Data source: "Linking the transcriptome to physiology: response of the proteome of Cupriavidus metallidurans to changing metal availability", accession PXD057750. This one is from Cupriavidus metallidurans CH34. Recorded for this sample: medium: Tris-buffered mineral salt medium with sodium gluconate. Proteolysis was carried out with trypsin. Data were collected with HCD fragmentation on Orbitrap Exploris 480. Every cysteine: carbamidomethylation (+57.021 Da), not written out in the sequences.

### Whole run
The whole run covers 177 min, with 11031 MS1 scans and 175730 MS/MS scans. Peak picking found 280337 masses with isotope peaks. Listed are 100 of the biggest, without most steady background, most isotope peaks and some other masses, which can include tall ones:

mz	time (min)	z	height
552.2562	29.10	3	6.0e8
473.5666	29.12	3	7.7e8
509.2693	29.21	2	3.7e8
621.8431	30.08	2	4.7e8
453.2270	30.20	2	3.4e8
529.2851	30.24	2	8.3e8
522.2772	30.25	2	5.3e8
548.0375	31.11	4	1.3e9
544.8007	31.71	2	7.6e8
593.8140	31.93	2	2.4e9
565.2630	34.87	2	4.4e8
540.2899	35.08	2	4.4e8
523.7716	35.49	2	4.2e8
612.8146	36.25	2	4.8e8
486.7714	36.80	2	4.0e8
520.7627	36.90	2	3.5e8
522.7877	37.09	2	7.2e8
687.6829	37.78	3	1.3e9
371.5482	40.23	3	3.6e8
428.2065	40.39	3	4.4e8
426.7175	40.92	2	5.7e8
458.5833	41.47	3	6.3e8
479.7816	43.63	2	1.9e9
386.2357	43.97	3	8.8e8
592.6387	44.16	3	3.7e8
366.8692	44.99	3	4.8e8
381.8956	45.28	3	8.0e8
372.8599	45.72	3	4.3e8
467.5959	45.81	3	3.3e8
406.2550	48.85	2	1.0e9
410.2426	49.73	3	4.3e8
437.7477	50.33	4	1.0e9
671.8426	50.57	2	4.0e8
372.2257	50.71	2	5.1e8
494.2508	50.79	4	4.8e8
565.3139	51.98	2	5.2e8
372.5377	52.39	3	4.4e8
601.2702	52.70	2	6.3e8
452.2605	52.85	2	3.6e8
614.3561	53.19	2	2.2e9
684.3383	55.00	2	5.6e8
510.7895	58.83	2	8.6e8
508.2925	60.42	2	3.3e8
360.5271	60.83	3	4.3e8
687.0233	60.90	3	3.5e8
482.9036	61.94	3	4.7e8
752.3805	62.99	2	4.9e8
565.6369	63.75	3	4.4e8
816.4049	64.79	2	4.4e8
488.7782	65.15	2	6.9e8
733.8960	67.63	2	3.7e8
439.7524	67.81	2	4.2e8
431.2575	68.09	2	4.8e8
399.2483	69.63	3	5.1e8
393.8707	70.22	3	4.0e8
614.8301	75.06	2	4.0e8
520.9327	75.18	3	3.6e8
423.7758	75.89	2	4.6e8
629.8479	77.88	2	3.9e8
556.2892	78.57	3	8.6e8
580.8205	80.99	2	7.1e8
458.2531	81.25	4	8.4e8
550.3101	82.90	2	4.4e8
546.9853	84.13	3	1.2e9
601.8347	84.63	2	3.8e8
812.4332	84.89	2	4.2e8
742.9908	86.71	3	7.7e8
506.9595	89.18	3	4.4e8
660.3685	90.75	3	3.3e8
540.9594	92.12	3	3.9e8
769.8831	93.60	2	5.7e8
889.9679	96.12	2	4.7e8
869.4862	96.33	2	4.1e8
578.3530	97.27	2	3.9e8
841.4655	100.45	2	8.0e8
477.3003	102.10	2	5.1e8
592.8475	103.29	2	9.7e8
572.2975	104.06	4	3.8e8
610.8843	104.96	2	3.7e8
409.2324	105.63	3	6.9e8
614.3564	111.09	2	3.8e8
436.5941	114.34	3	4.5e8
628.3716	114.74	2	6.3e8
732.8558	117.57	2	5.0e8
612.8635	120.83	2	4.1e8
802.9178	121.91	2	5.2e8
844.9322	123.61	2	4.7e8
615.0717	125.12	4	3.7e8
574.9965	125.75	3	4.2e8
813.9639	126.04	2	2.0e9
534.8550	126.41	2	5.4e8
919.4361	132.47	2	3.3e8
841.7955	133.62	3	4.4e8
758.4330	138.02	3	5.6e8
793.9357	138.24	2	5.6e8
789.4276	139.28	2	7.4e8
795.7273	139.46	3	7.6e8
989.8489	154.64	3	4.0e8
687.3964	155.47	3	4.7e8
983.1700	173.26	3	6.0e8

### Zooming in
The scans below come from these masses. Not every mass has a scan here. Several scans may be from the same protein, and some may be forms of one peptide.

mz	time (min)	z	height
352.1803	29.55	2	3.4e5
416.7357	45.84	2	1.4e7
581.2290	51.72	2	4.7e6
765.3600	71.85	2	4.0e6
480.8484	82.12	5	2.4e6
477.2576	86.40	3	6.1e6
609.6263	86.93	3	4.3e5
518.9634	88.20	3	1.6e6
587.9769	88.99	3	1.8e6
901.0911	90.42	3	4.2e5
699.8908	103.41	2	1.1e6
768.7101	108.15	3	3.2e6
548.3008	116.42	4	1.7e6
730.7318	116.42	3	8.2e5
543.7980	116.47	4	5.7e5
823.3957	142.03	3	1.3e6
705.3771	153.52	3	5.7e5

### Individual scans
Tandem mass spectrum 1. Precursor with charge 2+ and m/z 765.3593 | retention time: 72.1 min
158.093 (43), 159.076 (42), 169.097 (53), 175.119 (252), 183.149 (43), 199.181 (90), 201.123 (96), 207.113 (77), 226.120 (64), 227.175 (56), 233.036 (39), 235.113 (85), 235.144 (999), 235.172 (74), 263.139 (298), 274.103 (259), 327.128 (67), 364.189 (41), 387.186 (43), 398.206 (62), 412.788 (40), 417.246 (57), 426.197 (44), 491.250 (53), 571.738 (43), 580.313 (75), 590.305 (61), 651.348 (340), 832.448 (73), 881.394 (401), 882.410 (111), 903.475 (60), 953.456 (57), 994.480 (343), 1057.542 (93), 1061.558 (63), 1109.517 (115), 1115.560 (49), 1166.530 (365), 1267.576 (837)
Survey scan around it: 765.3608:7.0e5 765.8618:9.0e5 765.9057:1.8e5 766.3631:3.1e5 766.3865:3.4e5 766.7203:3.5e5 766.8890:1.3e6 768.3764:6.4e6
Interpreted peaks:
ion	m/z
a2	235.144
y11	1267.576
y7	881.394
y10	1166.530
y8	994.480
y5	651.348
b2	263.139
int(TGD)	274.103
y1	175.119
y9	1109.517
int(VT)	201.123
y4	580.313
y3	417.246
int(TGDI)	387.186
y1-NH3	158.093
int(TG)	159.076
b3	364.189
Candidates:
1. YVTGDIDDAYLER (confidence 99%)
Protein: Amidophosphoribosyltransferase (purF, Q1LKI9)

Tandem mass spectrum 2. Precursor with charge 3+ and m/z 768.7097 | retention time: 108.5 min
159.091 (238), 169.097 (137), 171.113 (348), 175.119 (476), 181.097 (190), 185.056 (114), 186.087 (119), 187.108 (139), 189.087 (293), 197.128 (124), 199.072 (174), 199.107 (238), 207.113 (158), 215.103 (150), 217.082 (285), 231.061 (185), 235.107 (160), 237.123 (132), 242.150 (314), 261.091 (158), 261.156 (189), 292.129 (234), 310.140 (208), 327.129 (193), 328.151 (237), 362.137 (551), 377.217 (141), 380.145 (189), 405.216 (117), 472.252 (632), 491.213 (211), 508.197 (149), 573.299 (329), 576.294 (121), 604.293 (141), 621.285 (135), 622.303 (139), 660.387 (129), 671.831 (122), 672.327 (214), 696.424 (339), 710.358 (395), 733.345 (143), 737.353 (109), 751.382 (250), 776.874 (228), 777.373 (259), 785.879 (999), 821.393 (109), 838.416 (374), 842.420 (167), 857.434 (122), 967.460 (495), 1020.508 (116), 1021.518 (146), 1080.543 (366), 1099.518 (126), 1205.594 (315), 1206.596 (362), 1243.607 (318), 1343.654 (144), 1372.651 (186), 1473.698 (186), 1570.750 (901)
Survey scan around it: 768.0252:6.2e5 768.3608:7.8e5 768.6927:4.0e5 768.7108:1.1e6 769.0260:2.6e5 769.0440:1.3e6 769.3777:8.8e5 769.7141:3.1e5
Interpreted peaks:
ion	m/z
y13++	785.879
y13	1570.750
y4	472.252
b3-H2O	362.137
y8	967.460
y1	175.119
y6	710.358
y7	838.416
y9	1080.543
int(GL)	171.113
y5	573.299
y10	1243.607
int(AGL)	242.150
a2	189.087
b2	217.082
y13-NH3++	777.373
int(PT)	199.107
int(PTE)	328.151
int(YAG)	292.129
y13-H2O++	776.874
int(PTEY)	491.213
int(PTE-H2O)	310.140
int(PT-H2O)	181.097
b3	380.145
y12	1473.698
y11	1372.651
b2-H2O	199.072
y14++	842.420
int(YA)	235.107
int(YA-CO)	207.113
int(PTEYLE)	733.345
y10++	622.303
int(PA)	169.097
b6	621.285
int(YAGL)	405.216
y12++	737.353
y7-NH3	821.393
Candidates:
1. DTYAGLIPTEYLEQHTPAER (confidence 99%)
Protein: GCN5-related N-acetyltransferase (Rmet_2776, Q1LJM7)

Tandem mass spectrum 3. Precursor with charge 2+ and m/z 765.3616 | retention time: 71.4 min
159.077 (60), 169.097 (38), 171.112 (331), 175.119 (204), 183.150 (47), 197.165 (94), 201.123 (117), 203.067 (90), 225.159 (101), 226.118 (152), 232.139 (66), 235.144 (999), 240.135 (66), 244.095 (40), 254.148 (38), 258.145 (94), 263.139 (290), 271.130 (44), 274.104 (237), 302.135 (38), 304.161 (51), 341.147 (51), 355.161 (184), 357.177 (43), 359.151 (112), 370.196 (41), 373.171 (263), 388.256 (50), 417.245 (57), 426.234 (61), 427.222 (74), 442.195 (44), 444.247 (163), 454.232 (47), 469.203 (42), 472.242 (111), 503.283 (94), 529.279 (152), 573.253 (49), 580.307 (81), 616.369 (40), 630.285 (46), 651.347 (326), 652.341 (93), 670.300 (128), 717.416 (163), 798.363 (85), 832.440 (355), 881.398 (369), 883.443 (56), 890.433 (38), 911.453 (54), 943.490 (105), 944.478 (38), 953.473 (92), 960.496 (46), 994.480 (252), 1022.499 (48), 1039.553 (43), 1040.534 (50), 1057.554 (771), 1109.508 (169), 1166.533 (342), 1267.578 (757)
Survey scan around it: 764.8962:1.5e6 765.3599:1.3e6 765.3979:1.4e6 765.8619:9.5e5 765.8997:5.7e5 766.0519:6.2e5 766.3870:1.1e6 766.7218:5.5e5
Same precursor as scan 1. Shared peaks include that scan's y3, y4, y5, y7, y8, y9, y10 and y11.
Interpreted peaks:
ion	m/z
a2	235.144
y11	1267.578
y7	881.398
y10	1166.533
y5	651.347
b2	263.139
int(VTGD)	373.171
y8	994.480
int(TGD)	274.104
y1	175.119
y9	1109.508
int(VT)	201.123
int(VTG)	258.145
y4	580.307
int(VTG-H2O)	240.135
int(TG)	159.077
y3	417.245
y2	304.161
Candidates:
1. YVTGDIDDAYLER (confidence 99%)
Protein: Amidophosphoribosyltransferase (purF, Q1LKI9)

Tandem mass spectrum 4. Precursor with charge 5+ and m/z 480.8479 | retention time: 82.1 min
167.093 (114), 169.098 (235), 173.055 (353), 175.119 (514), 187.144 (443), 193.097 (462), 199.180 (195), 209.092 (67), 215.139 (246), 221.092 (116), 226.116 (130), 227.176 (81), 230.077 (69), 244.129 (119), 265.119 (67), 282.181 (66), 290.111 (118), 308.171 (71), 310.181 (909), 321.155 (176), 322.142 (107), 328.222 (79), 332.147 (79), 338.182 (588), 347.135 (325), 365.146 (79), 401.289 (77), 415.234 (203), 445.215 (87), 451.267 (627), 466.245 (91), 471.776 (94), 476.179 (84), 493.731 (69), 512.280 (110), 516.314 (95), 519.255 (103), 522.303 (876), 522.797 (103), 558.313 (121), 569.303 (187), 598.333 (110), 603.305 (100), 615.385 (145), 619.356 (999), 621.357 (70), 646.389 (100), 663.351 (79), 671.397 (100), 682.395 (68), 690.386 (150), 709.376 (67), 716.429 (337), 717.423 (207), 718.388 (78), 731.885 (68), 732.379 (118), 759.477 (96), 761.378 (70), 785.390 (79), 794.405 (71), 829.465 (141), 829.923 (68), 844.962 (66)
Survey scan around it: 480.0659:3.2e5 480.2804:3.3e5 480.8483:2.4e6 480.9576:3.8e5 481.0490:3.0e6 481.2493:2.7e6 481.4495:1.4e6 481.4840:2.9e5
Interpreted peaks: nothing assigned
Candidates: no peptide assigned

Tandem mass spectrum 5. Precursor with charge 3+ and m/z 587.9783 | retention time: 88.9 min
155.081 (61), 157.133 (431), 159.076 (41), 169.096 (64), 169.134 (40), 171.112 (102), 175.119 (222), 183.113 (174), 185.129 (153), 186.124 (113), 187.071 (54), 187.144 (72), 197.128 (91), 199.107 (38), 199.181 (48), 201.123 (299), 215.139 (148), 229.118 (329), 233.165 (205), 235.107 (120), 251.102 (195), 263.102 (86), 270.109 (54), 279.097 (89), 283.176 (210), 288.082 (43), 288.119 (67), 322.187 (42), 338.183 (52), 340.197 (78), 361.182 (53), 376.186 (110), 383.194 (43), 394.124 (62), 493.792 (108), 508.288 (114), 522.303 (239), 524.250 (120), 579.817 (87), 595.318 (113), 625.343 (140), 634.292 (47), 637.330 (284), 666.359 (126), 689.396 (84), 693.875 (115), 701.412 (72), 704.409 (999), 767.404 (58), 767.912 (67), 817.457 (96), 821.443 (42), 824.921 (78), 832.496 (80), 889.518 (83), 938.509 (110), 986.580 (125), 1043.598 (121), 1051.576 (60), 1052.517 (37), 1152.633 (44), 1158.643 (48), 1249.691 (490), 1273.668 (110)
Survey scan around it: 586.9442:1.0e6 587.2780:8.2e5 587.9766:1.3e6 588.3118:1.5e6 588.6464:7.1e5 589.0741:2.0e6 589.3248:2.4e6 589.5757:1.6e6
Interpreted peaks:
ion	m/z
y6	704.409
b2	229.118
a2	201.123
y12++	637.330
y10++	522.303
y1	175.119
int(PGK)	283.176
y9	986.580
y10	1043.598
int(DF-CO)	235.107
y13++	693.875
y4	508.288
int(GK)	186.124
b3	376.186
y9++	493.792
int(GI)	171.112
int(PV)	197.128
y11++	579.817
int(DF)	263.102
y8	889.518
y7	832.496
y15++	824.921
int(GPGK)	340.197
int(GP)	155.081
y14++	767.404
int(DGP)	270.109
y2	338.183
int(DDG)	288.082
int(PV-CO)	169.134
Candidates:
1. LDFIDDGPGKPVGIYR (confidence 99%)
Protein: Nonspecific acid phosphatase napD-like protein (Rmet_4528, Q1LEN3)

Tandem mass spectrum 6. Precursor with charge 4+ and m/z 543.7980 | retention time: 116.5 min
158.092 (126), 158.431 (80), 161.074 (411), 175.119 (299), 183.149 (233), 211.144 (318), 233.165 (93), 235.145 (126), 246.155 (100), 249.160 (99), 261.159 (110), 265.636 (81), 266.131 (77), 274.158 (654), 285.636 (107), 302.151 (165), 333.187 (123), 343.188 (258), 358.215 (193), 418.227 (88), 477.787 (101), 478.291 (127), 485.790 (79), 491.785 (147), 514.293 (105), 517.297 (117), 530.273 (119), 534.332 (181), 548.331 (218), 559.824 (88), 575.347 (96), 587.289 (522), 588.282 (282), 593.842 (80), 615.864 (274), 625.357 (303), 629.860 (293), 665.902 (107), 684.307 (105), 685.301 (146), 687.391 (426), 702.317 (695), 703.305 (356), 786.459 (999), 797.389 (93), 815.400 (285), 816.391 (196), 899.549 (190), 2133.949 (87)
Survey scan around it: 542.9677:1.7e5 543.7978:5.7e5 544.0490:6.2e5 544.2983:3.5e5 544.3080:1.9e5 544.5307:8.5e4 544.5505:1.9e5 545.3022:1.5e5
Interpreted peaks:
ion	m/z
y7	702.317
y6	587.289
b5	625.357
y1	175.119
b10++	629.860
y8	815.400
b2	343.188
b9++	548.331
int(PLF)	358.215
b8++	491.785
y1-NH3	158.092
y3	333.187
y5	530.273
y6-NH3++	285.636
y7-H2O	684.307
y2	246.155
y8-H2O	797.389
y5++	265.636
Candidates:
1. RWPGKPLFLYVLDGNT[Dehydrated]SAR (confidence 85%)
Protein: GCN5-related N-acetyltransferase (Rmet_2776, Q1LJM7)

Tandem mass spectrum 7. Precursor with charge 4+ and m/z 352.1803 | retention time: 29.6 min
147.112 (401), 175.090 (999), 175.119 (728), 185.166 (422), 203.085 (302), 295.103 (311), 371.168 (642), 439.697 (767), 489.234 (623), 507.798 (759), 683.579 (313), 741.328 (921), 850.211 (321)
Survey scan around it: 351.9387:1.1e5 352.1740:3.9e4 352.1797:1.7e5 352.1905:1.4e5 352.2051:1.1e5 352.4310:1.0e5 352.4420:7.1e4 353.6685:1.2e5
Interpreted peaks:
ion	m/z
int(AM-CO)	175.090
y6	741.328
y7++	439.697
y1	175.119
y6++	371.168
int(AM)	203.085
Candidates:
1. LAMLVHHDDAQR (confidence 90%)
Protein: Nonspecific acid phosphatase napD-like protein (Rmet_4528, Q1LEN3)

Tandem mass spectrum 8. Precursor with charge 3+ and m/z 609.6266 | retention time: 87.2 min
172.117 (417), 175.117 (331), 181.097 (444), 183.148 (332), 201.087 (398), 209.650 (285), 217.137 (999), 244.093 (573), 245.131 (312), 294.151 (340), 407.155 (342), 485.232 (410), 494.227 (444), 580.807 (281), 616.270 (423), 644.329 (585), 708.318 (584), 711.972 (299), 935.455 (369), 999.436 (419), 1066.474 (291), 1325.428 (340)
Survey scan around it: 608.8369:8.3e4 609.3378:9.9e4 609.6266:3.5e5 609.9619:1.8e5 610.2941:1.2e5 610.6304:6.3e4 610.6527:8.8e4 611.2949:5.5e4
Interpreted peaks:
ion	m/z
a2	217.137
y6	708.318
int(GAD)	244.093
y4	494.227
b6	616.270
y8	999.436
int(YQD)	407.155
y2	294.151
b2	245.131
Candidates:
1. MIGADQLVYQDVEAM[Oxidation]K (confidence 90%)
Protein: Amidophosphoribosyltransferase (purF, Q1LKI9)

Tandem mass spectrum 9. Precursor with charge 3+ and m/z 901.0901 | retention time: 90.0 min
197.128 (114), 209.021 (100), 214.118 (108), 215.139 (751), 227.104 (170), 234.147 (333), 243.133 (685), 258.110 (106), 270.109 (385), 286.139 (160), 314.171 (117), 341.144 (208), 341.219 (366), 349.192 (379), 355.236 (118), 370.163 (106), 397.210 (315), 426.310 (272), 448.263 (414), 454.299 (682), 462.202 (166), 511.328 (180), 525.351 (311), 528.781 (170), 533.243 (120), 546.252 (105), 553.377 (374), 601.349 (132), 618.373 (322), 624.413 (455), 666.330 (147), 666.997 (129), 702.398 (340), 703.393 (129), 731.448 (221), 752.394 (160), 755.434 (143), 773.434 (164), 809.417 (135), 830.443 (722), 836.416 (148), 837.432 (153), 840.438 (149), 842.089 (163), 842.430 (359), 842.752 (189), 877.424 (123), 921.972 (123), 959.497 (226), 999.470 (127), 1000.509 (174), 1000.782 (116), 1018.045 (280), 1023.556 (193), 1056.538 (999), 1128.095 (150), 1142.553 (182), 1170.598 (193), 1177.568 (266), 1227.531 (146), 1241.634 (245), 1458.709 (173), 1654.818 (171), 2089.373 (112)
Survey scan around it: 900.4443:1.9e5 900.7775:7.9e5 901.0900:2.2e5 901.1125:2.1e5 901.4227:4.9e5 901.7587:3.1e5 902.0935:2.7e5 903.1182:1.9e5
Interpreted peaks: nothing assigned
Candidates: unidentified

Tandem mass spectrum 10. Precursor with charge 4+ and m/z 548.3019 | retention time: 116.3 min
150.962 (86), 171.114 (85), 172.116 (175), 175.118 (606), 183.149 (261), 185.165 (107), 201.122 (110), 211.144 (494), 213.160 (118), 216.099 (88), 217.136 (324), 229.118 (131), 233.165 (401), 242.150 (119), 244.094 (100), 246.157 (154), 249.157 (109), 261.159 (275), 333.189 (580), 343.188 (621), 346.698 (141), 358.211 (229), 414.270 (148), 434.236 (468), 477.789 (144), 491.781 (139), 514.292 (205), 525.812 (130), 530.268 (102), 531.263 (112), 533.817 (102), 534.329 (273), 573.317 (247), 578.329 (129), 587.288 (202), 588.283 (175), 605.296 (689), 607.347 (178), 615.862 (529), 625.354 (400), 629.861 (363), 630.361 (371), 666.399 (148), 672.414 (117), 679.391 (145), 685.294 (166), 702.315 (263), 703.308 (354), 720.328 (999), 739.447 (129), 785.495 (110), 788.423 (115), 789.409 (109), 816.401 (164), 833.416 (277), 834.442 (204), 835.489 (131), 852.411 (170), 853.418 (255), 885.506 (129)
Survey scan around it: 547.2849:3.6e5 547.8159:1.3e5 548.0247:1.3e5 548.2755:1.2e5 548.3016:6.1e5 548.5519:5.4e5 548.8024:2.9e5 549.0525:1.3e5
Against scan 6, the neutral mass is about 18.02 Da heavier. Shared peaks include that scan's b2, b5, b8++, b10++, y1, y2 and y3. Moved by the same mass: that scan's y6 to 605.296, y7 to 720.328, y8 to 833.416.
Interpreted peaks:
ion	m/z
y7	720.328
y6	605.296
b2	343.188
y1	175.118
y3	333.189
int(PL)	211.144
y4	434.236
int(LF-CO)	233.165
b5	625.354
b10++ isotope	630.361
b10++	629.861
y7-NH3	703.308
y8	833.416
int(LF)	261.159
y7-H2O	702.315
int(PL-CO)	183.149
int(PLF)	358.211
y6-H2O	587.288
b5-H2O	607.347
y6-NH3	588.283
y2	246.157
b11++	679.391
b8++	491.781
b7	835.489
int(LD)	229.118
int(VL)	213.160
y5-NH3	531.263
int(LD-CO)	201.122
int(VL-CO)	185.165
y5-H2O	530.268
int(NT)	216.099
Candidates:
1. RWPGKPLFLYVLDGNTSAR (confidence 99%)
Protein: GCN5-related N-acetyltransferase (Rmet_2776, Q1LJM7)

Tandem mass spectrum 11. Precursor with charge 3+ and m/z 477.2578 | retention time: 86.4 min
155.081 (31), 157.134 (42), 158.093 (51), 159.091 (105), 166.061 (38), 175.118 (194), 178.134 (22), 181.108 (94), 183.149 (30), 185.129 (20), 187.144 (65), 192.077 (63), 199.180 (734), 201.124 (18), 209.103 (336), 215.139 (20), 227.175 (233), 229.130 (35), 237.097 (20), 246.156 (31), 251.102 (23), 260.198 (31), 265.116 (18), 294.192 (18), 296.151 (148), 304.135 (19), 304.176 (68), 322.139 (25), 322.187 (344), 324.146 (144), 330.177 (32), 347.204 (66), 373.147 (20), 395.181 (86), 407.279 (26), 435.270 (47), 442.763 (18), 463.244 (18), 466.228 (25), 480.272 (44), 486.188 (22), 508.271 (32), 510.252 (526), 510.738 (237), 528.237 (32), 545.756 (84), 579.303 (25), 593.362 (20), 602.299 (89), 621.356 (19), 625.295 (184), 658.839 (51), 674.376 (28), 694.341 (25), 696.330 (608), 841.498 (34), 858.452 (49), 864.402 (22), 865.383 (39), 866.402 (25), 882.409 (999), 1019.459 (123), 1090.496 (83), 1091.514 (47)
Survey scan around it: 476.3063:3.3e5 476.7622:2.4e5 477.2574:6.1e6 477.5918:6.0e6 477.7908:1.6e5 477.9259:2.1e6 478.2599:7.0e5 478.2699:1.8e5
Interpreted peaks:
ion	m/z
y7	882.409
a2	199.180
y6	696.330
int(LAH)	322.187
int(AH)	209.103
b2	227.175
y1	175.118
y5	625.295
int(HW-CO)	296.151
int(HW)	324.146
y8	1019.459
imm W	159.091
int(AH-CO)	181.108
y10++	602.299
int(AHW)	395.181
y9++	545.756
y9	1090.496
y3	347.204
y1-NH3	158.093
y11++	658.839
int(LLAH)	435.270
int(LA-CO)	157.134
y7-NH3	865.383
y2-NH3	229.130
y3-NH3	330.177
y2	246.156
y7-H2O	864.402
int(LA)	185.129
int(WAD)	373.147
int(YT)	265.116
Candidates:
1. LLLAHWADYTAR (confidence 99%)
Protein: GCN5-related N-acetyltransferase (Rmet_2776, Q1LJM7)

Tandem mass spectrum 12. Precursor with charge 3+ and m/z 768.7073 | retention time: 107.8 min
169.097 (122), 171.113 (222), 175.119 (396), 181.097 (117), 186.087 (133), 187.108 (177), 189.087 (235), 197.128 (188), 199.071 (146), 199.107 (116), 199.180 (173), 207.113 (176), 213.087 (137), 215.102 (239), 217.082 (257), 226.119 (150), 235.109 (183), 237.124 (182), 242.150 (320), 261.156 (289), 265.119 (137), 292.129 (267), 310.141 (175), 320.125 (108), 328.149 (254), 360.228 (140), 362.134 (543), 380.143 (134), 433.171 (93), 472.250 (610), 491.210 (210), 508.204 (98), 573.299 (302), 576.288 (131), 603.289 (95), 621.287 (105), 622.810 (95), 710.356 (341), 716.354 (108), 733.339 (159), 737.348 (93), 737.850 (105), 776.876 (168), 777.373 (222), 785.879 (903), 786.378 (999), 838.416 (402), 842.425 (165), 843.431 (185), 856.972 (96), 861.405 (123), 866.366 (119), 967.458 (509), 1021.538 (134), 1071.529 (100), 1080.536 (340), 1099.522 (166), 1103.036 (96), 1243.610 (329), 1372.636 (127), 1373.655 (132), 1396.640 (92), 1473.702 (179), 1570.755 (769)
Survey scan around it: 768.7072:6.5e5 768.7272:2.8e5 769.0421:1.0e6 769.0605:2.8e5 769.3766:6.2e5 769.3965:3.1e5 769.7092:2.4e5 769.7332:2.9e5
The same precursor as scan 2. Shared peaks include scan 2's y9, y10, y11, y12, y12++, y13, y13++ and y14++.
Interpreted peaks:
ion	m/z
y13++ isotope	786.378
y13++	785.879
y13	1570.755
y4	472.250
b3-H2O	362.134
y8	967.458
y7	838.416
y1	175.119
y6	710.356
y9	1080.536
y10	1243.610
int(AGL)	242.150
y5	573.299
int(YAG)	292.129
b2	217.082
int(PTE)	328.149
a2	189.087
y13-NH3++	777.373
int(GL)	171.113
int(PTEY)	491.210
int(YA)	235.109
int(TY-CO)	237.124
y12	1473.702
int(YA-CO)	207.113
int(PTE-H2O)	310.141
y13-H2O++	776.876
y14++	842.425
int(PTEYLE)	733.339
b2-H2O	199.071
int(TY)	265.119
b3	380.143
y11	1372.636
int(PA)	169.097
int(PT-H2O)	181.097
int(PT)	199.107
b7-H2O	716.354
y12++ isotope	737.850
b6	621.287
b5	508.204
b4-H2O	433.171
y12++	737.348
Candidates:
1. DTYAGLIPTEYLEQHTPAER (confidence 99%)
Protein: GCN5-related N-acetyltransferase (Rmet_2776, Q1LJM7)

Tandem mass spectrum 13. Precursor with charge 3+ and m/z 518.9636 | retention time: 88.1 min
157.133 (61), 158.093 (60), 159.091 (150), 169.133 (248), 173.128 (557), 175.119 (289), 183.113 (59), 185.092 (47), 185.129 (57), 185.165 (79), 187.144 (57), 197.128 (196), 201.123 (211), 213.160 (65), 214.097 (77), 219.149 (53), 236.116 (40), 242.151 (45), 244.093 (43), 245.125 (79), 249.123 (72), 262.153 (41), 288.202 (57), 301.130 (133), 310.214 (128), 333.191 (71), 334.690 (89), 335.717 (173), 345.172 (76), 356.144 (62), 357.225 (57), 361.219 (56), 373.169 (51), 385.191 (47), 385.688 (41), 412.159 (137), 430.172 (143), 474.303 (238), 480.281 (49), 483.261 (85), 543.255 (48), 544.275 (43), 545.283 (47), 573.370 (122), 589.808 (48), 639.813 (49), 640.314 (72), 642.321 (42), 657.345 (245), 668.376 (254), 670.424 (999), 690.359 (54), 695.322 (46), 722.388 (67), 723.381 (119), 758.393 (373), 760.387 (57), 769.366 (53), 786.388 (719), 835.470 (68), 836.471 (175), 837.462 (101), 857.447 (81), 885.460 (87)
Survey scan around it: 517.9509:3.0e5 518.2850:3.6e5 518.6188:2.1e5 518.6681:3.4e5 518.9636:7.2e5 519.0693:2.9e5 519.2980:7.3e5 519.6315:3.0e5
Interpreted peaks:
ion	m/z
y6	670.424
b6	786.388
int(VT-CO)	173.128
a6	758.393
y1	175.119
int(VP-CO)	169.133
b5	657.345
y4	474.303
int(VT)	201.123
int(VP)	197.128
y6++	335.717
imm W	159.091
int(WNE)	430.172
int(WNE-H2O)	412.159
int(WN)	301.130
int(PVL)	310.214
y5	573.370
b7	885.460
int(VL-CO)	185.165
y2-NH3	245.125
b5-NH3	640.314
int(VL)	213.160
y1-NH3	158.093
int(VT-H2O)	183.113
b3	357.225
y3	361.219
b6-NH3	769.366
int(NE)	244.093
y2	262.153
Candidates:
1. RVTWNEVPVLVSR (confidence 99%)
Protein: GCN5-related N-acetyltransferase (Rmet_2776, Q1LJM7)

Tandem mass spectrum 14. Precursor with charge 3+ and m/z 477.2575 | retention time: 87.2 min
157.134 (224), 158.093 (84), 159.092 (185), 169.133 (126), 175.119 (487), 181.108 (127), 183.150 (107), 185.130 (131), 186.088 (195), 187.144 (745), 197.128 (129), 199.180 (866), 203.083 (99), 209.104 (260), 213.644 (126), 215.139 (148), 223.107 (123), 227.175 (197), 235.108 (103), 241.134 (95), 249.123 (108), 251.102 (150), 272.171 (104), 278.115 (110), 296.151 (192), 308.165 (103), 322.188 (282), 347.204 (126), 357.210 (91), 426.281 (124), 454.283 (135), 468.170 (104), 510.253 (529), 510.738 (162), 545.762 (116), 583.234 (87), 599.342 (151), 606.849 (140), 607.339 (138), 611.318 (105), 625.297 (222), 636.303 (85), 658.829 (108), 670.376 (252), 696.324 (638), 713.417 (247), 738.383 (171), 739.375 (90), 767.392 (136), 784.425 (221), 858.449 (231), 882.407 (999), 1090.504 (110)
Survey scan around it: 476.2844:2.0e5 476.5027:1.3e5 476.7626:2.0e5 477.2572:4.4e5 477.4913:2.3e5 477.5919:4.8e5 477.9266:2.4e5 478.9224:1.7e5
Same precursor as scan 11. The peaks in common include that scan's y1, y3, y5, y6, y7, y9, y9++ and y11++.
Interpreted peaks:
ion	m/z
y7	882.407
a2	199.180
y6	696.324
y1	175.119
int(LAH)	322.188
y5	625.297
b2	227.175
imm W	159.092
y3	347.204
y9++	545.762
y9	1090.504
y11++	658.829
y1-NH3	158.093
Candidates:
1. LLLAHWADYTAR (confidence 99%)
Protein: GCN5-related N-acetyltransferase (Rmet_2776, Q1LJM7)

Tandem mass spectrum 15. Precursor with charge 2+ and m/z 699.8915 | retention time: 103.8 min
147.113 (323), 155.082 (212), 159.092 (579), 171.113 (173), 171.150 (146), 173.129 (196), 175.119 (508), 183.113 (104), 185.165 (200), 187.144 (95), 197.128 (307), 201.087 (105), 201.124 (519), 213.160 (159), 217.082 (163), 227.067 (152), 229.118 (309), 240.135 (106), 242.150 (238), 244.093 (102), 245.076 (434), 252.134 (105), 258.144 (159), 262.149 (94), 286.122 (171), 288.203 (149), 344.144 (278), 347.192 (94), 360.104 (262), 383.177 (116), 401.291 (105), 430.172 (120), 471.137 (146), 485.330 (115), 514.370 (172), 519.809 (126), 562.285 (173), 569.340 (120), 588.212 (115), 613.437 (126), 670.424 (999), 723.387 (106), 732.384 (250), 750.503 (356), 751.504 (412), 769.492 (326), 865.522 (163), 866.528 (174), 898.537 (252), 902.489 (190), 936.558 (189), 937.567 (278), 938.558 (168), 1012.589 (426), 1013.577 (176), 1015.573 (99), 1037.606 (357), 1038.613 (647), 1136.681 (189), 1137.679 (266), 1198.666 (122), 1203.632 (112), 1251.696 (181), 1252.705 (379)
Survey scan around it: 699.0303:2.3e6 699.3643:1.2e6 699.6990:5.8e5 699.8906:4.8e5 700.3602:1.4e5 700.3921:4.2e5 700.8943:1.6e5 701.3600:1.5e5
Relative to scan 13, this peptide measures about 156.10 Da lighter. The peaks in common include that scan's y1, y2 and y6. Moved by the same mass: scan 13's b3 to 201.124 (b2 here).
Interpreted peaks:
ion	m/z
y6	670.424
imm W	159.092
b2	201.124
y1	175.119
y9	1012.589
y7	769.492
y8	898.537
a2	173.129
y10	1198.666
int(WNE)	430.172
b2-H2O	183.113
y2	262.149
Candidates:
1. VTWNEVPVLVSR (confidence 99%)
Protein: GCN5-related N-acetyltransferase (Rmet_2776, Q1LJM7)
Likely also present: AAVEDEDLDVTADHVLILR [z=3] - b3 242.150, y2 288.203, y3 401.291, y4 514.370, y5 613.437, y6 750.503, y7 865.522, y8 936.558, y9 1037.606, y10 1136.681

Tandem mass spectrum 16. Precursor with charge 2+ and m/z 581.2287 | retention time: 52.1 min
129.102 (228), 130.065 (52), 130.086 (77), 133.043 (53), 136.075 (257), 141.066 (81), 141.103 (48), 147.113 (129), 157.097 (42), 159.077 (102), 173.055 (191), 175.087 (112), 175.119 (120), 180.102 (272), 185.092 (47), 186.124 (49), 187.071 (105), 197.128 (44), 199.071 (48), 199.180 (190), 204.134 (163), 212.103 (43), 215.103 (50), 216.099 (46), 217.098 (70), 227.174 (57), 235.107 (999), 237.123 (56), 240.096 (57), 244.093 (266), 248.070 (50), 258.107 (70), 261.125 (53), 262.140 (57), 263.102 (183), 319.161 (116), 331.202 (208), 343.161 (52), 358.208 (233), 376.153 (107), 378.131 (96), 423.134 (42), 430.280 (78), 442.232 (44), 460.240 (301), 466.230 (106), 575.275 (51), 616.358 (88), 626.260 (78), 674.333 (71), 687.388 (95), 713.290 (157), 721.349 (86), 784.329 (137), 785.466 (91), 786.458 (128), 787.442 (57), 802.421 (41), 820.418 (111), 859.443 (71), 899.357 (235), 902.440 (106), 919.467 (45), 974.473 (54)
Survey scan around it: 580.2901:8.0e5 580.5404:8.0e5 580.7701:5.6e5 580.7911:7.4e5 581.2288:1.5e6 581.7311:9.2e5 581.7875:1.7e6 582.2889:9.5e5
Interpreted peaks:
ion	m/z
a2	235.107
y8	899.357
y1-H2O	129.102
b2	263.102
y2	204.134
y6	713.290
y7	784.329
y1	147.113
y3	319.161
y4	466.230
b3	378.131
y5	626.260
y1-NH3	130.086
imm C(cam)	133.043
y2-H2O	186.124
int(CFD)	423.134
Candidates:
1. DFDASCFDGK (confidence 99%)
Protein: Amidophosphoribosyltransferase (purF, Q1LKI9)
Likely also present: LM[Oxidation]DIVDPTDK [z=2] - b2 261.125, y2 262.140, b3 376.153, y4 460.240, y6 674.333, y8 902.440

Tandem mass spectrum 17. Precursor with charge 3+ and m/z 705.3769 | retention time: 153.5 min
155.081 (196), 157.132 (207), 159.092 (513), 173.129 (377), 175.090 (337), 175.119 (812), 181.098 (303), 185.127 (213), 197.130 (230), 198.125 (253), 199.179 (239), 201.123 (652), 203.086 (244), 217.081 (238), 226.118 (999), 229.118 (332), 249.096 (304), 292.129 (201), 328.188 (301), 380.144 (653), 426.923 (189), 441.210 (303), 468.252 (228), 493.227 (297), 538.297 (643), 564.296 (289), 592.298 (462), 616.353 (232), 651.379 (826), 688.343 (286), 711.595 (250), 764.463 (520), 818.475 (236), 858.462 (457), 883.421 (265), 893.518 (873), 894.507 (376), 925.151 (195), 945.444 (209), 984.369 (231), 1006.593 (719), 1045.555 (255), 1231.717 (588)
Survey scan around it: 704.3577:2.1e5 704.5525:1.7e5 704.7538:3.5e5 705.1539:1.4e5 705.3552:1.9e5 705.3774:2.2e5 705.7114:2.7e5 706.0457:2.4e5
Interpreted peaks:
ion	m/z
int(QP)	226.118
y7	893.518
y5	651.379
y1	175.119
y8	1006.593
b3	380.144
int(LS)	201.123
y4	538.297
y10	1231.717
y6	764.463
b5	592.298
int(LS-CO)	173.129
int(DL)	229.118
int(DLV)	328.188
b4	493.227
b7	883.421
int(QP-CO)	198.125
int(TD)	217.081
y10++	616.353
int(YQ)	292.129
Candidates:
1. YTDLVYQPQLELLSYLR (confidence 99%)
Protein: Nonspecific acid phosphatase napD-like protein (Rmet_4528, Q1LEN3)

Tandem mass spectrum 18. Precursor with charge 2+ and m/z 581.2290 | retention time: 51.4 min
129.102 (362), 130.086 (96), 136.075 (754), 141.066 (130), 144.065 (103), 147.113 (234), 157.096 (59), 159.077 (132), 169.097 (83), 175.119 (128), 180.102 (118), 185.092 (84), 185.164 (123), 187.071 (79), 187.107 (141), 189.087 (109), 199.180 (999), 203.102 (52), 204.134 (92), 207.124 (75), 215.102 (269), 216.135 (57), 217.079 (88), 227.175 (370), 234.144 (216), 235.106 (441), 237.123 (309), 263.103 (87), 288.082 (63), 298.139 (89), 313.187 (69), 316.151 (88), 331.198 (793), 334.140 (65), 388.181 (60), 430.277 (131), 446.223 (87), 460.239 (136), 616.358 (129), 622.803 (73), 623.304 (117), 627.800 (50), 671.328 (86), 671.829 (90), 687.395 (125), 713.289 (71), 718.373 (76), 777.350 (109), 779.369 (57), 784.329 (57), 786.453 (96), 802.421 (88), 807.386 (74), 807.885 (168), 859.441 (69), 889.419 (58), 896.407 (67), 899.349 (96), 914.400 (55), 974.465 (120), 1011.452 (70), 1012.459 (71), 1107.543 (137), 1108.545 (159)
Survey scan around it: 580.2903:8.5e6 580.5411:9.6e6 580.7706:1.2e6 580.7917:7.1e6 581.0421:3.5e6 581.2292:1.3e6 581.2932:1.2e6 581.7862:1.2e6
Same precursor as scan 16. Shared peaks include scan 16's b2, y1, y2, y6, y7 and y8.
Interpreted peaks:
ion	m/z
a2	235.106
y1-H2O	129.102
y1	147.113
y2-NH3	187.107
y1-NH3	130.086
y8	899.349
y2	204.134
b2	263.103
y6	713.289
y7	784.329
Candidates:
1. DFDASCFDGK (confidence 90%)
Protein: Amidophosphoribosyltransferase (purF, Q1LKI9)
Likely also present: IIVDTYGGASPHGGGAFSGKDPSK [z=4] - b2 227.175, y2 234.144, y3 331.198, y4 446.223, y7 718.373, y12 1107.543

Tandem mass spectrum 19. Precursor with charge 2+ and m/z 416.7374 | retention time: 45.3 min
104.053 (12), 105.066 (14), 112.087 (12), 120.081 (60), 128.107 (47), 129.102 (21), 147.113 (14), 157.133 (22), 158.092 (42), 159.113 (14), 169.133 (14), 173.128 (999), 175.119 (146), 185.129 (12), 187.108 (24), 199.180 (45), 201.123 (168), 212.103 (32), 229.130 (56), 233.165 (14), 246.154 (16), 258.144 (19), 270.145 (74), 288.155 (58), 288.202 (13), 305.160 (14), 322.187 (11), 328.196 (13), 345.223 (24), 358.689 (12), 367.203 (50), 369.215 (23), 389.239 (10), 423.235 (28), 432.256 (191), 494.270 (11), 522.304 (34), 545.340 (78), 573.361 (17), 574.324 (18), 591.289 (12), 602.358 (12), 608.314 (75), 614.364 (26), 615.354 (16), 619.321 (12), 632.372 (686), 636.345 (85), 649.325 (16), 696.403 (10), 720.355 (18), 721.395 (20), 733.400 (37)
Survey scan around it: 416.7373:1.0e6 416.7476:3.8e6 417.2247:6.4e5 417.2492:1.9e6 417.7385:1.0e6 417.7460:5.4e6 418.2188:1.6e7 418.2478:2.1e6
Interpreted peaks:
ion	m/z
y1	175.119
y5	636.345
imm F	120.081
y6++	367.203
y1-NH3	158.092
y6	733.400
y4	522.304
y3	423.235
a2	169.133
y2-NH3	305.160
y6-NH3++	358.689
y5-NH3	619.321
imm R-NH3	112.087
y2	322.187
Candidates:
1. VPNVTFR (confidence 99%)
Protein: Peroxiredoxin/glutaredoxin, Thioredoxin reductase (prx5, Q1LDM5)

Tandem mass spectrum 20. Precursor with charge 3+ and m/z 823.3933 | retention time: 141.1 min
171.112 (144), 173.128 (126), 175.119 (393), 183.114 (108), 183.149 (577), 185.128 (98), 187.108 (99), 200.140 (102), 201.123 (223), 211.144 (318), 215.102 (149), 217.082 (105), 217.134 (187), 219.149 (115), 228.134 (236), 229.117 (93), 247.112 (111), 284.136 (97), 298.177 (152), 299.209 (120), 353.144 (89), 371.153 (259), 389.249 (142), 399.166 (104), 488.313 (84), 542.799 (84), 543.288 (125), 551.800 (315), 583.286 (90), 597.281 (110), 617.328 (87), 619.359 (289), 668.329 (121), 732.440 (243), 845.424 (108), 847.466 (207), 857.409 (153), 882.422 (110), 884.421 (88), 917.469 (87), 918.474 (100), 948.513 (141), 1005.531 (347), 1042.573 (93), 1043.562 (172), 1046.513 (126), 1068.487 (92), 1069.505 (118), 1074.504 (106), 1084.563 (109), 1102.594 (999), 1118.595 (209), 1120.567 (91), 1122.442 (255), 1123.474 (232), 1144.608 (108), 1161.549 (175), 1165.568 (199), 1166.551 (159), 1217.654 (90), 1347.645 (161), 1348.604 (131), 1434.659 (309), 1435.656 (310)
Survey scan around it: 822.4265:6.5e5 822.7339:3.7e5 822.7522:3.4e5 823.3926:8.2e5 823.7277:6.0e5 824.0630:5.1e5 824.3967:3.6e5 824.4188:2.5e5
Interpreted peaks:
ion	m/z
y10	1102.594
y1	175.119
y9	1005.531
y10++	551.800
y5	619.359
int(PGTD)	371.153
b11	1122.442
y6	732.440
b3	228.134
y7	847.466
b2	171.112
y3	389.249
y8	948.513
y10-H2O	1084.563
a3	200.140
y10-H2O++	542.799
y4	488.313
Candidates:
1. LGGVESDSFDDPFPGTDIMVTIR (confidence 99%)
Protein: GCN5-related N-acetyltransferase (Rmet_2776, Q1LJM7)

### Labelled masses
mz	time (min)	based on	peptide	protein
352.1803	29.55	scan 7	LAMLVHHDDAQR	Nonspecific acid phosphatase napD-like protein (Q1LEN3)
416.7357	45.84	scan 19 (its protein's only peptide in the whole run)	VPNVTFR	prx5 (rests on one peptide)
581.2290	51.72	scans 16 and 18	DFDASCFDGK	purF
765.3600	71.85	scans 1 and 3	YVTGDIDDAYLER	purF
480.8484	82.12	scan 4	unassigned	-
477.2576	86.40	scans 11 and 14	LLLAHWADYTAR	GCN5-related N-acetyltransferase (Q1LJM7)
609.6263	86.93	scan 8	MIGADQLVYQDVEAM[Oxidation]K	purF
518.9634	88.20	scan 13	RVTWNEVPVLVSR	GCN5-related N-acetyltransferase (Q1LJM7)
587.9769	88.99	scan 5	LDFIDDGPGKPVGIYR	Nonspecific acid phosphatase napD-like protein (Q1LEN3)
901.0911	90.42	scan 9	unassigned	-
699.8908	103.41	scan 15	VTWNEVPVLVSR	GCN5-related N-acetyltransferase (Q1LJM7)
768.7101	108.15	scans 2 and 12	DTYAGLIPTEYLEQHTPAER	GCN5-related N-acetyltransferase (Q1LJM7)
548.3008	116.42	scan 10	RWPGKPLFLYVLDGNTSAR	GCN5-related N-acetyltransferase (Q1LJM7)
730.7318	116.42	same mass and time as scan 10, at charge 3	RWPGKPLFLYVLDGNTSAR	GCN5-related N-acetyltransferase (Q1LJM7)
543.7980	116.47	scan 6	RWPGKPLFLYVLDGNT[Dehydrated]SAR	GCN5-related N-acetyltransferase (Q1LJM7)
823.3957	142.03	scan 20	LGGVESDSFDDPFPGTDIMVTIR	GCN5-related N-acetyltransferase (Q1LJM7)
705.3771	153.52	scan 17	YTDLVYQPQLELLSYLR	Nonspecific acid phosphatase napD-like protein (Q1LEN3)

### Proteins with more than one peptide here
- Scans 1, 3, 8, 16 and 18: 3 peptides of Amidophosphoribosyltransferase (purF, Q1LKI9). These scans cover residues 429-444 and 456-478 of its 510 residues.
- Scans 2, 6, 10, 11, 12, 13, 14, 15 and 20: 6 peptides of GCN5-related N-acetyltransferase (Rmet_2776, Q1LJM7). These scans cover residues 33-52, 114-144 and 150-185 of its 191 residues.
- Scans 5, 7 and 17: 3 peptides of Nonspecific acid phosphatase napD-like protein (Rmet_4528, Q1LEN3). These scans cover residues 186-202, 258-273 and 304-315 of its 358 residues.